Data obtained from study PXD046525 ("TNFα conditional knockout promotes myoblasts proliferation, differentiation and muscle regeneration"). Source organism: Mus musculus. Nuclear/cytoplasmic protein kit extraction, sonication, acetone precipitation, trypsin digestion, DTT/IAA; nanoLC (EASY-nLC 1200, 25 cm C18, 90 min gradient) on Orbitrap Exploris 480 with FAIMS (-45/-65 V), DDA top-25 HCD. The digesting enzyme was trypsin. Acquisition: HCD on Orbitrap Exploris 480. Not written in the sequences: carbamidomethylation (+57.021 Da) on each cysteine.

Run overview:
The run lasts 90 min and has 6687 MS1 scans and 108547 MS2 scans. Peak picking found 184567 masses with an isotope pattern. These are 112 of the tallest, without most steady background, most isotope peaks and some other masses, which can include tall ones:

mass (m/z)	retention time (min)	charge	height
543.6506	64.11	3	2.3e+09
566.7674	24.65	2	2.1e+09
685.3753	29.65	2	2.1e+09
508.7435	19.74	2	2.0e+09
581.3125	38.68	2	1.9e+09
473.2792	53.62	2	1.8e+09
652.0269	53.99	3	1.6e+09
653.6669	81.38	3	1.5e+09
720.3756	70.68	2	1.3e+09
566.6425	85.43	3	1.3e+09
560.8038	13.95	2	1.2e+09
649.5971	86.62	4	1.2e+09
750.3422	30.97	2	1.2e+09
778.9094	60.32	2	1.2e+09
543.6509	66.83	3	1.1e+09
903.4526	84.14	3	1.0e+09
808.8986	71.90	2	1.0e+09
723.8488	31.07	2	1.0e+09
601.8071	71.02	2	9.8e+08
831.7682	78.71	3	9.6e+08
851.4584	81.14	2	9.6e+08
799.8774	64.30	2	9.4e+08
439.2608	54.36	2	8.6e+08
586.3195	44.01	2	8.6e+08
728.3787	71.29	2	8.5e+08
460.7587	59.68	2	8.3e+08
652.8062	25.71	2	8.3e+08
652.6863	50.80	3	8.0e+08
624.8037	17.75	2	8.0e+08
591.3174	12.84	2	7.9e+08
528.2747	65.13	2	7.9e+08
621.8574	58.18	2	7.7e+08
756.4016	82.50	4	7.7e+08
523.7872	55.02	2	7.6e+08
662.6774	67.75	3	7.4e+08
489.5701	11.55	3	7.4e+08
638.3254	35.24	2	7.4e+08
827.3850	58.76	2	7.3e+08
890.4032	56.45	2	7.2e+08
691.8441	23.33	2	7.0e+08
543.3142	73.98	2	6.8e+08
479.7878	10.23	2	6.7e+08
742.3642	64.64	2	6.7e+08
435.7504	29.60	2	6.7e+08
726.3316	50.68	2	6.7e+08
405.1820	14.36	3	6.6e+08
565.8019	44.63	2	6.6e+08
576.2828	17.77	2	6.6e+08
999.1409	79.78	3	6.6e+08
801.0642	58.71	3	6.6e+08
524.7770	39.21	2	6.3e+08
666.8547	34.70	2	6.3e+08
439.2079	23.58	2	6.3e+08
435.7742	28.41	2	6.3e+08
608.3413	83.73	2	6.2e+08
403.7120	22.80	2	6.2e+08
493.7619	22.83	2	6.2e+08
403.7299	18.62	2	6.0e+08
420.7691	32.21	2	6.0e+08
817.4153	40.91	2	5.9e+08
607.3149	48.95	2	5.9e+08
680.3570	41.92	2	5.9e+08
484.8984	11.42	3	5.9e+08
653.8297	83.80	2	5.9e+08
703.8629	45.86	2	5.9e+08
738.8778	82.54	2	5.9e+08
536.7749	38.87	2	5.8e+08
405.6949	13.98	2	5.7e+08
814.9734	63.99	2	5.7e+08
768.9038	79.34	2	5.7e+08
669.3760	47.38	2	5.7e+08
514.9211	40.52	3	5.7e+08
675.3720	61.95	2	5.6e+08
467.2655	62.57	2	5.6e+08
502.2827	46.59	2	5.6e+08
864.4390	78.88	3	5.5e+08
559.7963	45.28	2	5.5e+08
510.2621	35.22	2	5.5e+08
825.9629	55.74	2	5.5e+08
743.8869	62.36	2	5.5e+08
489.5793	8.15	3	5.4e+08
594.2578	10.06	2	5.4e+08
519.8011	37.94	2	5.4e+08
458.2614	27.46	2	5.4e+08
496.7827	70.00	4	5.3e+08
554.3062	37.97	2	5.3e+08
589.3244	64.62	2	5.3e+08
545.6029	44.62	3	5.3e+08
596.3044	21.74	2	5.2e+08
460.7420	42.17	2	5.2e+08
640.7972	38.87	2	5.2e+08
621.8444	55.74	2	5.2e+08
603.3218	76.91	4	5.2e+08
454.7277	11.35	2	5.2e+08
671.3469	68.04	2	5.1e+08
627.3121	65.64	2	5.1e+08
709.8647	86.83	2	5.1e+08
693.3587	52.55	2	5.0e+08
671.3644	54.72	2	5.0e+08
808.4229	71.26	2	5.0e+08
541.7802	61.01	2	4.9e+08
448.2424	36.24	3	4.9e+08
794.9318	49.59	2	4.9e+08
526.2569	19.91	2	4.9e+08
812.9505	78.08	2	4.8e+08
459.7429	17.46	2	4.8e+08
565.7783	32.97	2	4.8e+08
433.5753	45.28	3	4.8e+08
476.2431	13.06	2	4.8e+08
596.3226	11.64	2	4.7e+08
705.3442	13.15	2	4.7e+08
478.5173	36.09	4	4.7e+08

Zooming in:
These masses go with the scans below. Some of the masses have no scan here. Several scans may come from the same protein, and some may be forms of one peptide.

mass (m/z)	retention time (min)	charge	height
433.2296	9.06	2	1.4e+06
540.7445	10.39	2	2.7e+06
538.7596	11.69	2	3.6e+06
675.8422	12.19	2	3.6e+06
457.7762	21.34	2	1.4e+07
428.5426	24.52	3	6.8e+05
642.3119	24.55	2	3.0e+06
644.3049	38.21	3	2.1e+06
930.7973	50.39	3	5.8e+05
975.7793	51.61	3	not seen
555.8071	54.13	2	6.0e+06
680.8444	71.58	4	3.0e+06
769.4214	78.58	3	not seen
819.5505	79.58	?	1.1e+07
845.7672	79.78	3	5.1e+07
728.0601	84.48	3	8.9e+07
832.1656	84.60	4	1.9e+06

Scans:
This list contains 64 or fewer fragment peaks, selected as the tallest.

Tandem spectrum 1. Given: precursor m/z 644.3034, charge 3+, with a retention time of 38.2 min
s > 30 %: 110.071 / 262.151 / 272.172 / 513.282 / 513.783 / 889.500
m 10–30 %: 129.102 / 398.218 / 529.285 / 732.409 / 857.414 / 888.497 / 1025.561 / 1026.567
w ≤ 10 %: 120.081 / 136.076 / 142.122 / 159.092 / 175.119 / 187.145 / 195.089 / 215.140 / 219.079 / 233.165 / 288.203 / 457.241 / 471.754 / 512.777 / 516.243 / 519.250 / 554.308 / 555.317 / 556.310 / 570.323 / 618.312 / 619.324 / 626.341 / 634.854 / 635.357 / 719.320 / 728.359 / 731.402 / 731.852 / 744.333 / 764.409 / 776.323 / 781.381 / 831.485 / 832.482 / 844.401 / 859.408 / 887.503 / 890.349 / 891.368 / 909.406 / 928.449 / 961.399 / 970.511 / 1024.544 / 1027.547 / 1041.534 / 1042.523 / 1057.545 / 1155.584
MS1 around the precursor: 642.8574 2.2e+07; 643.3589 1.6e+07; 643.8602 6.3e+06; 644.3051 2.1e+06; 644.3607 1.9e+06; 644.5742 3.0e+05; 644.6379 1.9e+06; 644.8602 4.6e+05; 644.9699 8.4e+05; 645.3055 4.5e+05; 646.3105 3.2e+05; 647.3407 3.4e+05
Possible sequences: {"ITYVHNELANMEEDPR": "secure, 99%"}
From: Dipeptidyl peptidase 8 (Dpp8, Q80YA7)
Peaks accounted for: 175.12 (y1) | 272.17 (y2) | 516.24 (y4) | 776.32 (y6) | 961.40 (y8) | 909.41 (y15^2) | 215.14 (b2) | 728.36 (b6) | 857.41 (b7) | 970.51 (b8) | 1041.53 (b9) | 1155.58 (b10) | 719.32 (y12-17^2) | 187.15 (a2) | 110.07 (imm(H)) | 136.08 (imm(Y))

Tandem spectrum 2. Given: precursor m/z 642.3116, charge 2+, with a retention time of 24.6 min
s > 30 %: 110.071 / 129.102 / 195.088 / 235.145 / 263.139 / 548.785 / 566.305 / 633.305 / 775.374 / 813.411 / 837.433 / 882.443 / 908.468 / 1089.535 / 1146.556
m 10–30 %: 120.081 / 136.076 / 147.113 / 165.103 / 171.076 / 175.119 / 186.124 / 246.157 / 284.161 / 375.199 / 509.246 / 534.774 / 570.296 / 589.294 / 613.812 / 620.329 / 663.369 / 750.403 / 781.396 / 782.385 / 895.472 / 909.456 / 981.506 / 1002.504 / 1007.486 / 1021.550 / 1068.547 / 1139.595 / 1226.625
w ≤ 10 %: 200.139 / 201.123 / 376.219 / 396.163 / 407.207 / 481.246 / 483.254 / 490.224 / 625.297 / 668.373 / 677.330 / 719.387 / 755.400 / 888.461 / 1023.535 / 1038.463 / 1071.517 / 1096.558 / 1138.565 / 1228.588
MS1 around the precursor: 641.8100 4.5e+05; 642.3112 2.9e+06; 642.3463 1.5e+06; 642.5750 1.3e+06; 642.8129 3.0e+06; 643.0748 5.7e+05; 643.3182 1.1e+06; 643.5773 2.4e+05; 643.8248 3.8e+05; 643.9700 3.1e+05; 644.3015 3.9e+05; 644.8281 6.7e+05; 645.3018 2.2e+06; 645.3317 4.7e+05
Possible sequences: {"HGSNIWVDEAR": "secure, 99%"}
From: Dipeptidyl peptidase 8 (Dpp8, Q80YA7)
Peaks accounted for: 175.12 (y1) | 246.16 (y2) | 375.20 (y3) | 490.22 (y4) | 589.29 (y5) | 775.37 (y6) | 888.46 (y7) | 1002.50 (y8) | 1089.54 (y9) | 1146.56 (y10) | 195.09 (b2) | 396.16 (b4) | 509.25 (b5) | 1038.46 (b9) | 1071.52 (y9-18) | 633.31 (precursor-18^2) | 110.07 (imm(H))

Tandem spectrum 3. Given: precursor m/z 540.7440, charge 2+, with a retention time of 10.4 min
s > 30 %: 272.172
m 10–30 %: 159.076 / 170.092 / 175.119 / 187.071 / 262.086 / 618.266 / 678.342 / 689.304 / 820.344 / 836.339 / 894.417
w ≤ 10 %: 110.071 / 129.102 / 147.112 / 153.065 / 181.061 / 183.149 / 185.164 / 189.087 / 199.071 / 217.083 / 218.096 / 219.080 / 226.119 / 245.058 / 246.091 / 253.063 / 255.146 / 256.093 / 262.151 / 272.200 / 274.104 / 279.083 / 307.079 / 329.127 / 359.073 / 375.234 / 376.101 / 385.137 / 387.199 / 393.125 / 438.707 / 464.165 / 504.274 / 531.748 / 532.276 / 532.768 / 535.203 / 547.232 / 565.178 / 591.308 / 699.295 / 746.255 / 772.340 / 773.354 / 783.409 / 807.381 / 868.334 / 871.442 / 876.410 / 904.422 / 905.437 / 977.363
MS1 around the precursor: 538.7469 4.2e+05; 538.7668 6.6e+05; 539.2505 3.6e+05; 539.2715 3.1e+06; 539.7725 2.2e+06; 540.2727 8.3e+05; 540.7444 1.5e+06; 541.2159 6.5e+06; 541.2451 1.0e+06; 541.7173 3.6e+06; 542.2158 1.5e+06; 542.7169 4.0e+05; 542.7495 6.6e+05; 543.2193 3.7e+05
Possible sequences: {"DASESSELSR": "secure, 99%"}
From: Rab GTPase-binding effector protein 2 (Rabep2, Q91WG2)
Peaks accounted for: 175.12 (y1) | 262.15 (y2) | 375.23 (y3) | 504.27 (y4) | 591.31 (y5) | 678.34 (y6) | 807.38 (y7) | 894.42 (y8) | 187.07 (b2) | 274.10 (b3) | 876.41 (y8-18) | 438.71 (y8-18^2) | 256.09 (b3-18) | 385.14 (b4-18) | 159.08 (a2)
Looks chimeric with: NM(ox)MAACDPR, 2+, precursor 541.22. Ions: 262.09 (b2) | 272.17 (y2) | 387.20 (y3) | 393.13 (b3) | 464.17 (b4) | 535.20 (b5) | 547.23 (y4) | 618.27 (y5) | 689.30 (y6) | 820.34 (y7)

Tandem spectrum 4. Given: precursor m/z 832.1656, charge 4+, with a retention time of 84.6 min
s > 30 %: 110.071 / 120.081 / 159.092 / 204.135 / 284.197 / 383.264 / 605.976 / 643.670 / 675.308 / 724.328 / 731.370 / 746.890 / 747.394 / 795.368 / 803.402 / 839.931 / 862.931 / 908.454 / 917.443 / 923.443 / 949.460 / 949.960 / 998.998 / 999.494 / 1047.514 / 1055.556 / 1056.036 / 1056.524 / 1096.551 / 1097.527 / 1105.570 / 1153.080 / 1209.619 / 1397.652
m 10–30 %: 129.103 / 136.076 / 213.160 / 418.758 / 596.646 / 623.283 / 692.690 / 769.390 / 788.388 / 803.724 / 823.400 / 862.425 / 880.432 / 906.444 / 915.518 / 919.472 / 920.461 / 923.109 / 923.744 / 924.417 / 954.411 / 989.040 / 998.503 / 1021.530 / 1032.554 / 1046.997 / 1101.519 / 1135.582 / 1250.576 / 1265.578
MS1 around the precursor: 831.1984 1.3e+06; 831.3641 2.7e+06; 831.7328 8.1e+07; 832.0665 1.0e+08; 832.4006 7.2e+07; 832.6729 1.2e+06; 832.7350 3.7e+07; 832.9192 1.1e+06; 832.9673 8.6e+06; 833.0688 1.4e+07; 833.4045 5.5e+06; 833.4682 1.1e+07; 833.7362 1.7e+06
Possible sequences: {"RRPVVVEPISDEDWHLFCGDMVEILEGK": "probable, 90%"}
From: Large ribosomal subunit protein uL24m (Mrpl24, Q9CQ06)
Peaks accounted for: 204.14 (y2) | 1250.58 (y11) | 1397.65 (y12) | 917.44 (y15^2) | 418.76 (b7^2) | 746.89 (b13^2) | 839.93 (b14^2) | 908.45 (b15^2) | 605.98 (b15^3) | 643.67 (b16^3) | 692.69 (b17^3) | 803.40 (b20^3) | 923.11 (b23^3) | 998.50 (b25^3) | 129.10 (y1-18) | 110.07 (imm(H)) | 120.08 (imm(F)) | 159.09 (imm(W)) | 747.39 (b13^2+i) | 923.44 (b23^3+i)

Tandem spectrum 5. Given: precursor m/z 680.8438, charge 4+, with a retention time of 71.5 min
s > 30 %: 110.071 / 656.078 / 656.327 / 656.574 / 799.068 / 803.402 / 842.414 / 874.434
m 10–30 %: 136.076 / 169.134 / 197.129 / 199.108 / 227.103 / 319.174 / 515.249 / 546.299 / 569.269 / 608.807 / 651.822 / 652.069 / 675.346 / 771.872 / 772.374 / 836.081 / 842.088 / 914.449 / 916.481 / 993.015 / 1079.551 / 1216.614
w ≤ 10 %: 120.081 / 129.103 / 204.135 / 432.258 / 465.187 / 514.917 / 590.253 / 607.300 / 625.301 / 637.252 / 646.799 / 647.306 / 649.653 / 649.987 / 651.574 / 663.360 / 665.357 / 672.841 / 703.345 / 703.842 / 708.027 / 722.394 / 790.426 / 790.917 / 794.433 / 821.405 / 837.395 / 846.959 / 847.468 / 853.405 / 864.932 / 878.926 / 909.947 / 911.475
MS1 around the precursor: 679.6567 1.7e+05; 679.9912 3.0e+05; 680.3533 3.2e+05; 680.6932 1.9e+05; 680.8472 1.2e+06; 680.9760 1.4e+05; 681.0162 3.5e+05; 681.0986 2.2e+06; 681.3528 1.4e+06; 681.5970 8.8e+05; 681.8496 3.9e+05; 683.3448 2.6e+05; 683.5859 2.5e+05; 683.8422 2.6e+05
Possible sequences: {"VPESGEHYELHLLHYLQENLGSR": "secure, 99%"}
From: Dipeptidyl peptidase 8 (Dpp8, Q80YA7)
Peaks accounted for: 319.17 (y3) | 432.26 (y4) | 546.30 (y5) | 675.35 (y6) | 803.40 (y7) | 916.48 (y8) | 1079.55 (y9) | 1216.61 (y10) | 608.81 (y10^2) | 665.36 (y11^2) | 790.43 (y13^2) | 846.96 (y14^2) | 911.48 (y15^2) | 993.02 (y16^2) | 708.03 (y17^3) | 799.07 (y20^3) | 842.09 (y21^3) | 874.43 (y22^3) | 656.08 (y22^4) | 197.13 (b2) | 821.41 (b14^2) | 169.13 (a2) | 110.07 (imm(H)) | 136.08 (imm(Y)) | 656.33 (y22^4+i) | 656.57 (y22^4+2i) | 847.47 (y14^2+i)

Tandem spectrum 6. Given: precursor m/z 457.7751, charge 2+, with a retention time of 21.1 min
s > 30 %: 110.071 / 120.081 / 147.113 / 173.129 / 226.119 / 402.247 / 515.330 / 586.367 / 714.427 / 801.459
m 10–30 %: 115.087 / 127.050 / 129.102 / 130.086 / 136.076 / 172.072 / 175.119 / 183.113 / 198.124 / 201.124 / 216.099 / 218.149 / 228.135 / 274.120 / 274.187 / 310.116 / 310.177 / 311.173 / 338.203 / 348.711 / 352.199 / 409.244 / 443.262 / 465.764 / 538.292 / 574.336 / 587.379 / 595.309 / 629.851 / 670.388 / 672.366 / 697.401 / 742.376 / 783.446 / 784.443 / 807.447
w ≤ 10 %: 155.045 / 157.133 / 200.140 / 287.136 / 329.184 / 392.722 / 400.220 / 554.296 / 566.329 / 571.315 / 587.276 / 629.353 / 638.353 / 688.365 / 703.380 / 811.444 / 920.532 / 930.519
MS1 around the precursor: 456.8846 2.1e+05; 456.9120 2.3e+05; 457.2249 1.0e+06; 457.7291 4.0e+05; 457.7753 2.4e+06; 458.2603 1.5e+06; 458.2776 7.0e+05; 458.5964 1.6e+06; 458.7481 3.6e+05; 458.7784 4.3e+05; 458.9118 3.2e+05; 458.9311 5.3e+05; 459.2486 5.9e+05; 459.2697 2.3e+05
Possible sequences: {"LSQALQVR": "secure, 99%"}
From: Rab GTPase-binding effector protein 2 (Rabep2, Q91WG2)
Peaks accounted for: 175.12 (y1) | 274.19 (y2) | 402.25 (y3) | 515.33 (y4) | 586.37 (y5) | 714.43 (y6) | 801.46 (y7) | 201.12 (b2) | 329.18 (b3) | 400.22 (b4) | 697.40 (y6-17) | 783.45 (y7-18) | 392.72 (y7-17^2) | 183.11 (b2-18) | 311.17 (b3-18) | 173.13 (a2) | 200.14 (int. QV-28) | 216.10 (int. SQ) | 228.14 (int. QV) | 287.14 (int. SQA)

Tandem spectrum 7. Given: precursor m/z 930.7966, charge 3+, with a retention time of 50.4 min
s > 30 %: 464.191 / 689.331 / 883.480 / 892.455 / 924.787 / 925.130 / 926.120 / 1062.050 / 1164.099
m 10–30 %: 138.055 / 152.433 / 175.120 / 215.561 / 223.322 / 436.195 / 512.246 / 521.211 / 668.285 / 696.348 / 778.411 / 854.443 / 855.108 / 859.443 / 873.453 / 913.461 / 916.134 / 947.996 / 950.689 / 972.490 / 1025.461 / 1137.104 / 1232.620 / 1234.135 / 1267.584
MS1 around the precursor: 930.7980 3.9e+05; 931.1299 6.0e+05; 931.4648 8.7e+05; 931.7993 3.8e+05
Possible sequences: {"DGGPHGFTQQPLRPNLVETSCPNIR": "probable, 90%"}
From: Dipeptidyl peptidase 8 (Dpp8, Q80YA7)
Peaks accounted for: 175.12 (y1) | 778.41 (y13^2) | 883.48 (y15^2) | 1062.05 (y18^2) | 1164.10 (y20^2) | 1232.62 (y21^2) | 854.44 (y22^3) | 873.45 (y23^3) | 892.46 (y24^3) | 464.19 (b5) | 521.21 (b6) | 668.29 (b7) | 1025.46 (b10) | 696.35 (b13^2) | 972.49 (b18^2) | 436.20 (a5) | 924.79 (precursor-18^3) | 925.13 (precursor-17^3)

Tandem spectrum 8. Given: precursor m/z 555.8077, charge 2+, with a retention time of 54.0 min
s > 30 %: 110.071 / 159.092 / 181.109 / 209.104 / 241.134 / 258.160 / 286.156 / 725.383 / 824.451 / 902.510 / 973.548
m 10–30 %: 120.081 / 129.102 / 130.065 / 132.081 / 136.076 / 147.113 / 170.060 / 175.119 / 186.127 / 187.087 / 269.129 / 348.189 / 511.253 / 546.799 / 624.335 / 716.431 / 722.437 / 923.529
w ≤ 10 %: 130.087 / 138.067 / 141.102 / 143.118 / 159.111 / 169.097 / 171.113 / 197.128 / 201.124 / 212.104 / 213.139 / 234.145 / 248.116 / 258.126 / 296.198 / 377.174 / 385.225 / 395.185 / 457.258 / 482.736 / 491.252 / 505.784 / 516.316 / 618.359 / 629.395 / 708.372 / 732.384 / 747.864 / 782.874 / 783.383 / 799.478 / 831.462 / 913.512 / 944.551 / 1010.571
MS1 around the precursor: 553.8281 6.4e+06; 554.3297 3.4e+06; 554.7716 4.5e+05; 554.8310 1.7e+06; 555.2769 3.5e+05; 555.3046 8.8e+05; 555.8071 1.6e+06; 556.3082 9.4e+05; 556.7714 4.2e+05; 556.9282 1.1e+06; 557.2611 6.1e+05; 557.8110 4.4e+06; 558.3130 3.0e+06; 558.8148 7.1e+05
Possible sequences: {"HAWSILLDR": "secure, 99%"}
From: Dipeptidyl peptidase 8 (Dpp8, Q80YA7)
Peaks accounted for: 175.12 (y1) | 516.32 (y4) | 629.40 (y5) | 716.43 (y6) | 902.51 (y7) | 973.55 (y8) | 209.10 (b2) | 395.19 (b3) | 377.17 (b3-18) | 181.11 (a2) | 546.80 (precursor-18^2) | 201.12 (int. SI) | 258.13 (int. AW) | 110.07 (imm(H)) | 159.09 (imm(W))
Looks chimeric with: WVVTLYNSK, 2+, precursor 555.30. Ions: 147.11 (y1) | 234.15 (y2) | 286.16 (b2) | 348.19 (y3) | 385.23 (b3) | 511.25 (y4) | 624.34 (y5) | 725.38 (y6) | 824.45 (y7)

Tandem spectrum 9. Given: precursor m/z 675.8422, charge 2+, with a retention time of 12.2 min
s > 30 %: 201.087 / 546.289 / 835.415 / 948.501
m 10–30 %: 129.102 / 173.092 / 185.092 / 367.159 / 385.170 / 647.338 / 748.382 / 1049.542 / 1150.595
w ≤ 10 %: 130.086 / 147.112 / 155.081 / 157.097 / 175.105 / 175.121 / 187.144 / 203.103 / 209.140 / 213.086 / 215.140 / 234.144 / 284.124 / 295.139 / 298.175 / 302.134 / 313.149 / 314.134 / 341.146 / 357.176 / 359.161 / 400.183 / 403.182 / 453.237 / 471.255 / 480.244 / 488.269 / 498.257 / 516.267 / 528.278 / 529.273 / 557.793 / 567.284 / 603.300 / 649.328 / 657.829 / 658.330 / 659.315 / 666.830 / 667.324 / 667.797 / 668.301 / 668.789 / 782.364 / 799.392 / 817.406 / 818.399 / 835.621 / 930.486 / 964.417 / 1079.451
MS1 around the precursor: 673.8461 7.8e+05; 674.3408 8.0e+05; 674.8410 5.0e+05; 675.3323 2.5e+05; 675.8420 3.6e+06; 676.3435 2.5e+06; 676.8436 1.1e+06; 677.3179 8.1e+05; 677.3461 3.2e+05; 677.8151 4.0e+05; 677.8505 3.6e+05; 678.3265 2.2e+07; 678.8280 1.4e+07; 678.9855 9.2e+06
Possible sequences: {"AETTLSTTPSQSK": "secure, 99%"}
From: CXADR-like membrane protein (Clmp, Q8R373)
Peaks accounted for: 147.11 (y1) | 234.14 (y2) | 546.29 (y5) | 647.34 (y6) | 748.38 (y7) | 835.42 (y8) | 948.50 (y9) | 1049.54 (y10) | 1150.60 (y11) | 201.09 (b2) | 302.13 (b3) | 403.18 (b4) | 516.27 (b5) | 603.30 (b6) | 129.10 (y1-18) | 130.09 (y1-17) | 528.28 (y5-18) | 817.41 (y8-18) | 930.49 (y9-18) | 567.28 (y11-17^2) | 284.12 (b3-18) | 385.17 (b4-18) | 498.26 (b5-18) | 173.09 (a2) | 488.27 (a5) | 666.83 (precursor-18^2) | 667.32 (precursor-17^2) | 157.10 (int. PS-28) | 185.09 (int. PS) | 187.14 (int. TL-28) | 203.10 (int. TT) | 215.14 (int. TL) | 295.14 (int. PSQ-18) | 313.15 (int. PSQ) | 400.18 (int. PSQS)

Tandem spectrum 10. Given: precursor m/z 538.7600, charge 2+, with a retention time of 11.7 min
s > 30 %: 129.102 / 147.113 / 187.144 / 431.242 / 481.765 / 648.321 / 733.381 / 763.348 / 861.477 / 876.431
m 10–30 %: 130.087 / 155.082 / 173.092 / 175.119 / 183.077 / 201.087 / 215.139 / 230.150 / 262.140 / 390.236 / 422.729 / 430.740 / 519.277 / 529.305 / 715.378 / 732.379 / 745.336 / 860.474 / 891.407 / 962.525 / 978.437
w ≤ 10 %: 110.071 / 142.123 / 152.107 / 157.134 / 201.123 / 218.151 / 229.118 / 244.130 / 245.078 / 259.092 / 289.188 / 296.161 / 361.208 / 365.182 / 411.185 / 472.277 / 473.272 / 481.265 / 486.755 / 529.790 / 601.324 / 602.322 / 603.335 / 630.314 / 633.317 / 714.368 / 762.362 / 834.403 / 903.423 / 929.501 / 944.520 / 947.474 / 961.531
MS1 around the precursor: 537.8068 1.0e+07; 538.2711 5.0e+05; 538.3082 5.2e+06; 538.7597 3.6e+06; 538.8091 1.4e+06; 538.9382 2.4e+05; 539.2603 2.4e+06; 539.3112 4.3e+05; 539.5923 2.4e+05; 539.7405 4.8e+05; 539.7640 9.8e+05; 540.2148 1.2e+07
Possible sequences: {"EALDEETAAK": "secure, 99%"}
From: Rab GTPase-binding effector protein 2 (Rabep2, Q91WG2)
Peaks accounted for: 147.11 (y1) | 218.15 (y2) | 289.19 (y3) | 390.24 (y4) | 519.28 (y5) | 648.32 (y6) | 763.35 (y7) | 876.43 (y8) | 947.47 (y9) | 201.09 (b2) | 129.10 (y1-18) | 130.09 (y1-17) | 201.12 (y2-17) | 630.31 (y6-18) | 745.34 (y7-18) | 183.08 (b2-18) | 296.16 (b3-18) | 411.19 (b4-18) | 173.09 (a2) | 244.13 (int. TAA)
Looks chimeric with: LTKEEIVDK, 2+, precursor 537.81. Ions: 215.14 (b2) | 262.14 (y2) | 361.21 (y3) | 472.28 (b4) | 601.32 (b5) | 603.34 (y5) | 732.38 (y6) | 860.47 (y7)

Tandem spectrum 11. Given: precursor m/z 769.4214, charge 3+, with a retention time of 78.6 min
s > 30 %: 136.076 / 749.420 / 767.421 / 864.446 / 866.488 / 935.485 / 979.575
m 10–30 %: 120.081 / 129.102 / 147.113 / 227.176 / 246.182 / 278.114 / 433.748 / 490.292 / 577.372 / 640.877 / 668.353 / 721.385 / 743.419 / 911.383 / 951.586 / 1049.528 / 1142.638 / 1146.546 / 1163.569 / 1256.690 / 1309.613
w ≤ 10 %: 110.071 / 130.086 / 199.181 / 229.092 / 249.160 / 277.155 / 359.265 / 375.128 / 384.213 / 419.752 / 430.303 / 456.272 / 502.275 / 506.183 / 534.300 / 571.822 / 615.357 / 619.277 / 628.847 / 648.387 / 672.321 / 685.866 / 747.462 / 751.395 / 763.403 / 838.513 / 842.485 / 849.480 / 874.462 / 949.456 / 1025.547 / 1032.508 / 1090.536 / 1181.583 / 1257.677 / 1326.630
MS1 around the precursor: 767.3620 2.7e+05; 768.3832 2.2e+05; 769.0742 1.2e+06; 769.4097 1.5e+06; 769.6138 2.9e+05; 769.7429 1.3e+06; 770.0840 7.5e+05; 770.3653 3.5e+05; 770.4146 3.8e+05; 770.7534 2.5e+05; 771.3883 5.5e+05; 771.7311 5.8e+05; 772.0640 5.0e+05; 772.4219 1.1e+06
Possible sequences: {"KYPTVLFIYGGPQVQLVNNR": "probable, 90%"}
From: Dipeptidyl peptidase 8 (Dpp8, Q80YA7)
Peaks accounted for: 502.28 (y4) | 615.36 (y5) | 743.42 (y6) | 842.49 (y7) | 534.30 (y9^2) | 849.48 (b7) | 120.08 (imm(F)) | 136.08 (imm(Y))
Looks chimeric with: IWRPDVVLYNNADGDFAIVK, 3+, precursor 769.08. Ions: 147.11 (y1) | 246.18 (y2) | 359.27 (y3) | 430.30 (y4) | 456.27 (b3) | 577.37 (y5) | 668.35 (b5) | 749.42 (y7) | 767.42 (b6) | 864.45 (y8) | 866.49 (b7) | 935.49 (y9) | 979.58 (b8) | 1049.53 (y10) | 1142.64 (b9) | 1163.57 (y11) | 1326.63 (y12)

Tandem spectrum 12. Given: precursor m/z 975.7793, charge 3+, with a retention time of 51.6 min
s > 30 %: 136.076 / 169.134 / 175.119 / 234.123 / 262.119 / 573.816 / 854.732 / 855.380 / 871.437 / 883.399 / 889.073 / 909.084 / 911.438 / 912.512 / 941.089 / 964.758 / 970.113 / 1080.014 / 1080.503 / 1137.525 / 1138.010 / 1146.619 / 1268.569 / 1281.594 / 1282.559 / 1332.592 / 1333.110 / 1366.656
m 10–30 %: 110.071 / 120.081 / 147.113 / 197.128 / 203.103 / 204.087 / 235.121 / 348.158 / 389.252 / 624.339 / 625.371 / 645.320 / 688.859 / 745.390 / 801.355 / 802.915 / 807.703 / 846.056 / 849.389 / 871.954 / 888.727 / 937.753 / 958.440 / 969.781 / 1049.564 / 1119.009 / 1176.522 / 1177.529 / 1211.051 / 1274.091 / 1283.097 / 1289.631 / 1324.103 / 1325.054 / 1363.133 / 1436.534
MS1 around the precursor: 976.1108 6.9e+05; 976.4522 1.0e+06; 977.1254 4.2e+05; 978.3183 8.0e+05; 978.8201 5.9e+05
Possible sequences: {"NFQDFDCQEHDIETPHGMVHVTIR": "secure, 99%"}
From: Protein NDRG3 (Ndrg3, Q9QYF9)
Peaks accounted for: 175.12 (y1) | 389.25 (y3) | 625.37 (y5) | 912.51 (y8) | 1049.56 (y9) | 1146.62 (y10) | 573.82 (y10^2) | 624.34 (y11^2) | 688.86 (y12^2) | 745.39 (y13^2) | 802.92 (y14^2) | 871.44 (y15^2) | 1080.01 (y18^2) | 1137.53 (y19^2) | 1211.05 (y20^2) | 1268.57 (y21^2) | 1332.59 (y22^2) | 937.75 (y23^3) | 262.12 (b2) | 1436.53 (b11) | 1324.10 (y22-17^2) | 234.12 (a2) | 969.78 (precursor-18^3) | 970.11 (precursor-17^3) | 110.07 (imm(H)) | 120.08 (imm(F))

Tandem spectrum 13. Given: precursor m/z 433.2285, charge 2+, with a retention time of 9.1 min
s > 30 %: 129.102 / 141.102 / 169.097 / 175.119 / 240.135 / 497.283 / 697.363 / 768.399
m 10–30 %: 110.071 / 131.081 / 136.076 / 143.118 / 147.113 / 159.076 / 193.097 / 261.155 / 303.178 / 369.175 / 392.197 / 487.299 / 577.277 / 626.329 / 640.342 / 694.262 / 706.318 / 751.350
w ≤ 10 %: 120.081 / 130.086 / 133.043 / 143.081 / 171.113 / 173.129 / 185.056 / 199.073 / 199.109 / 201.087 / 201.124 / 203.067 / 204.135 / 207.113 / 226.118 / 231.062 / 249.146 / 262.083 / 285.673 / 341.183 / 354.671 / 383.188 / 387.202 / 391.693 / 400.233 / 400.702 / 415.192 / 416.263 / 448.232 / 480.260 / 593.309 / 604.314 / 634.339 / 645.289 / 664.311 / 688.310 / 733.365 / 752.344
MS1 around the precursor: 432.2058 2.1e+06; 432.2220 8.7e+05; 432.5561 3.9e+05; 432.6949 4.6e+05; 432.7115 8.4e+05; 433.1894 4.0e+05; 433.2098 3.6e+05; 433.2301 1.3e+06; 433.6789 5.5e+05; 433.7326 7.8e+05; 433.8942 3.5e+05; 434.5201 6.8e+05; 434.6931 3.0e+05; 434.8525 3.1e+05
Possible sequences: {"PAAEPPGAR": "probable, 90%"}
From: Protein FAM171A2 (Fam171a2, A2A699)
Peaks accounted for: 175.12 (y1) | 303.18 (y3) | 400.23 (y4) | 497.28 (y5) | 249.15 (y5^2) | 626.33 (y6) | 697.36 (y7) | 768.40 (y8) | 169.10 (b2) | 240.14 (b3) | 369.18 (b4) | 480.26 (y5-17) | 141.10 (a2) | 341.18 (a4) | 143.08 (int. AA) | 201.09 (int. AE) | 226.12 (int. PGA)

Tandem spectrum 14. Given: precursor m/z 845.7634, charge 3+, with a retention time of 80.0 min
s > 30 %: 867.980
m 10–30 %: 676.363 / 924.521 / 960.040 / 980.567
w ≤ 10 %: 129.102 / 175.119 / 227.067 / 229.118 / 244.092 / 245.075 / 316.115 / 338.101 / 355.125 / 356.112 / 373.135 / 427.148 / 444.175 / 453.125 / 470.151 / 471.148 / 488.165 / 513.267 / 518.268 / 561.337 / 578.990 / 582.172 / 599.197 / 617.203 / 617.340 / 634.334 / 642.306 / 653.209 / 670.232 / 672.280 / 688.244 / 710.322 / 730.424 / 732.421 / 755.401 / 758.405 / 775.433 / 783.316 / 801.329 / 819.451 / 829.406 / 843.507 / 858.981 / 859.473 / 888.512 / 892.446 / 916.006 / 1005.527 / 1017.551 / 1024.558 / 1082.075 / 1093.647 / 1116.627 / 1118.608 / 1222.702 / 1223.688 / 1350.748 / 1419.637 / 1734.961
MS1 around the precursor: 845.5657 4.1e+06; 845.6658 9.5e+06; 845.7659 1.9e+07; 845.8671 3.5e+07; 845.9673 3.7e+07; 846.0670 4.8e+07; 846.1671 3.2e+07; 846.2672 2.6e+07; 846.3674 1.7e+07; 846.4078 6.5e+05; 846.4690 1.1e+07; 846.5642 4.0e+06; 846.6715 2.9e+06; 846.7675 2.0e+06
Possible sequences: {"EDQDEALPSSIQELHLLVQNTR": "secure, 99%"}
From: Rab GTPase-binding effector protein 2 (Rabep2, Q91WG2)
Peaks accounted for: 175.12 (y1) | 518.27 (y4) | 617.34 (y5) | 730.42 (y6) | 843.51 (y7) | 980.57 (y8) | 1093.65 (y9) | 1222.70 (y10) | 1350.75 (y11) | 732.42 (y12^2) | 819.45 (y14^2) | 1734.96 (y15) | 867.98 (y15^2) | 924.52 (y16^2) | 960.04 (y17^2) | 1024.56 (y18^2) | 1082.08 (y19^2) | 245.08 (b2) | 373.14 (b3) | 488.17 (b4) | 617.20 (b5) | 688.24 (b6) | 801.33 (b7) | 858.98 (y15-18^2) | 859.47 (y15-17^2) | 916.01 (y16-17^2) | 227.07 (b2-18) | 355.13 (b3-18) | 356.11 (b3-17) | 470.15 (b4-18) | 599.20 (b5-18) | 670.23 (b6-18) | 783.32 (b7-18) | 244.09 (int. DQ) | 316.12 (int. DEA) | 444.18 (int. QDEA) | 513.27 (int. PSSIQ) | 642.31 (int. PSSIQE)

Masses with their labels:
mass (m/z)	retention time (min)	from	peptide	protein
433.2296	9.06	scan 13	PAAEPPGAR	Fam171a2
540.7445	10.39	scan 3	DASESSELSR	Rabep2
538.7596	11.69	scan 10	EALDEETAAK	Rabep2
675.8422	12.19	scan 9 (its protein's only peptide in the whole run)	AETTLSTTPSQSK	Clmp (rests on one peptide)
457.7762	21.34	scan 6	LSQALQVR	Rabep2
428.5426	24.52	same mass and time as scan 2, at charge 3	HGSNIWVDEAR	Dpp8
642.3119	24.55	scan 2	HGSNIWVDEAR	Dpp8
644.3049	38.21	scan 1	ITYVHNELANMEEDPR	Dpp8
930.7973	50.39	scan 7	DGGPHGFTQQPLRPNLVETSCPNIR	Dpp8
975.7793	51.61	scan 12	NFQDFDCQEHDIETPHGMVHVTIR	Ndrg3
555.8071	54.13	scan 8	HAWSILLDR	Dpp8
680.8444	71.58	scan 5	VPESGEHYELHLLHYLQENLGSR	Dpp8
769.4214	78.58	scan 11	KYPTVLFIYGGPQVQLVNNR	Dpp8
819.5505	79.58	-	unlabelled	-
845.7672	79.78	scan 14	EDQDEALPSSIQELHLLVQNTR	Rabep2
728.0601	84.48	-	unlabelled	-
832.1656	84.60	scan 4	RRPVVVEPISDEDWHLFCGDMVEILEGK	Mrpl24

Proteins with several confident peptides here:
- Scans 1, 2, 5, 7, 8 and 11: 6 peptides of Dipeptidyl peptidase 8 (Dpp8, Q80YA7). These scans cover residues 185-209, 243-258, 383-391, 519-529, 655-674 and 863-885 of its 892 residues.
- Scans 3, 6, 10 and 14: 4 peptides of Rab GTPase-binding effector protein 2 (Rabep2, Q91WG2). These scans cover residues 20-29, 389-410, 436-445 and 516-523 of its 554 residues.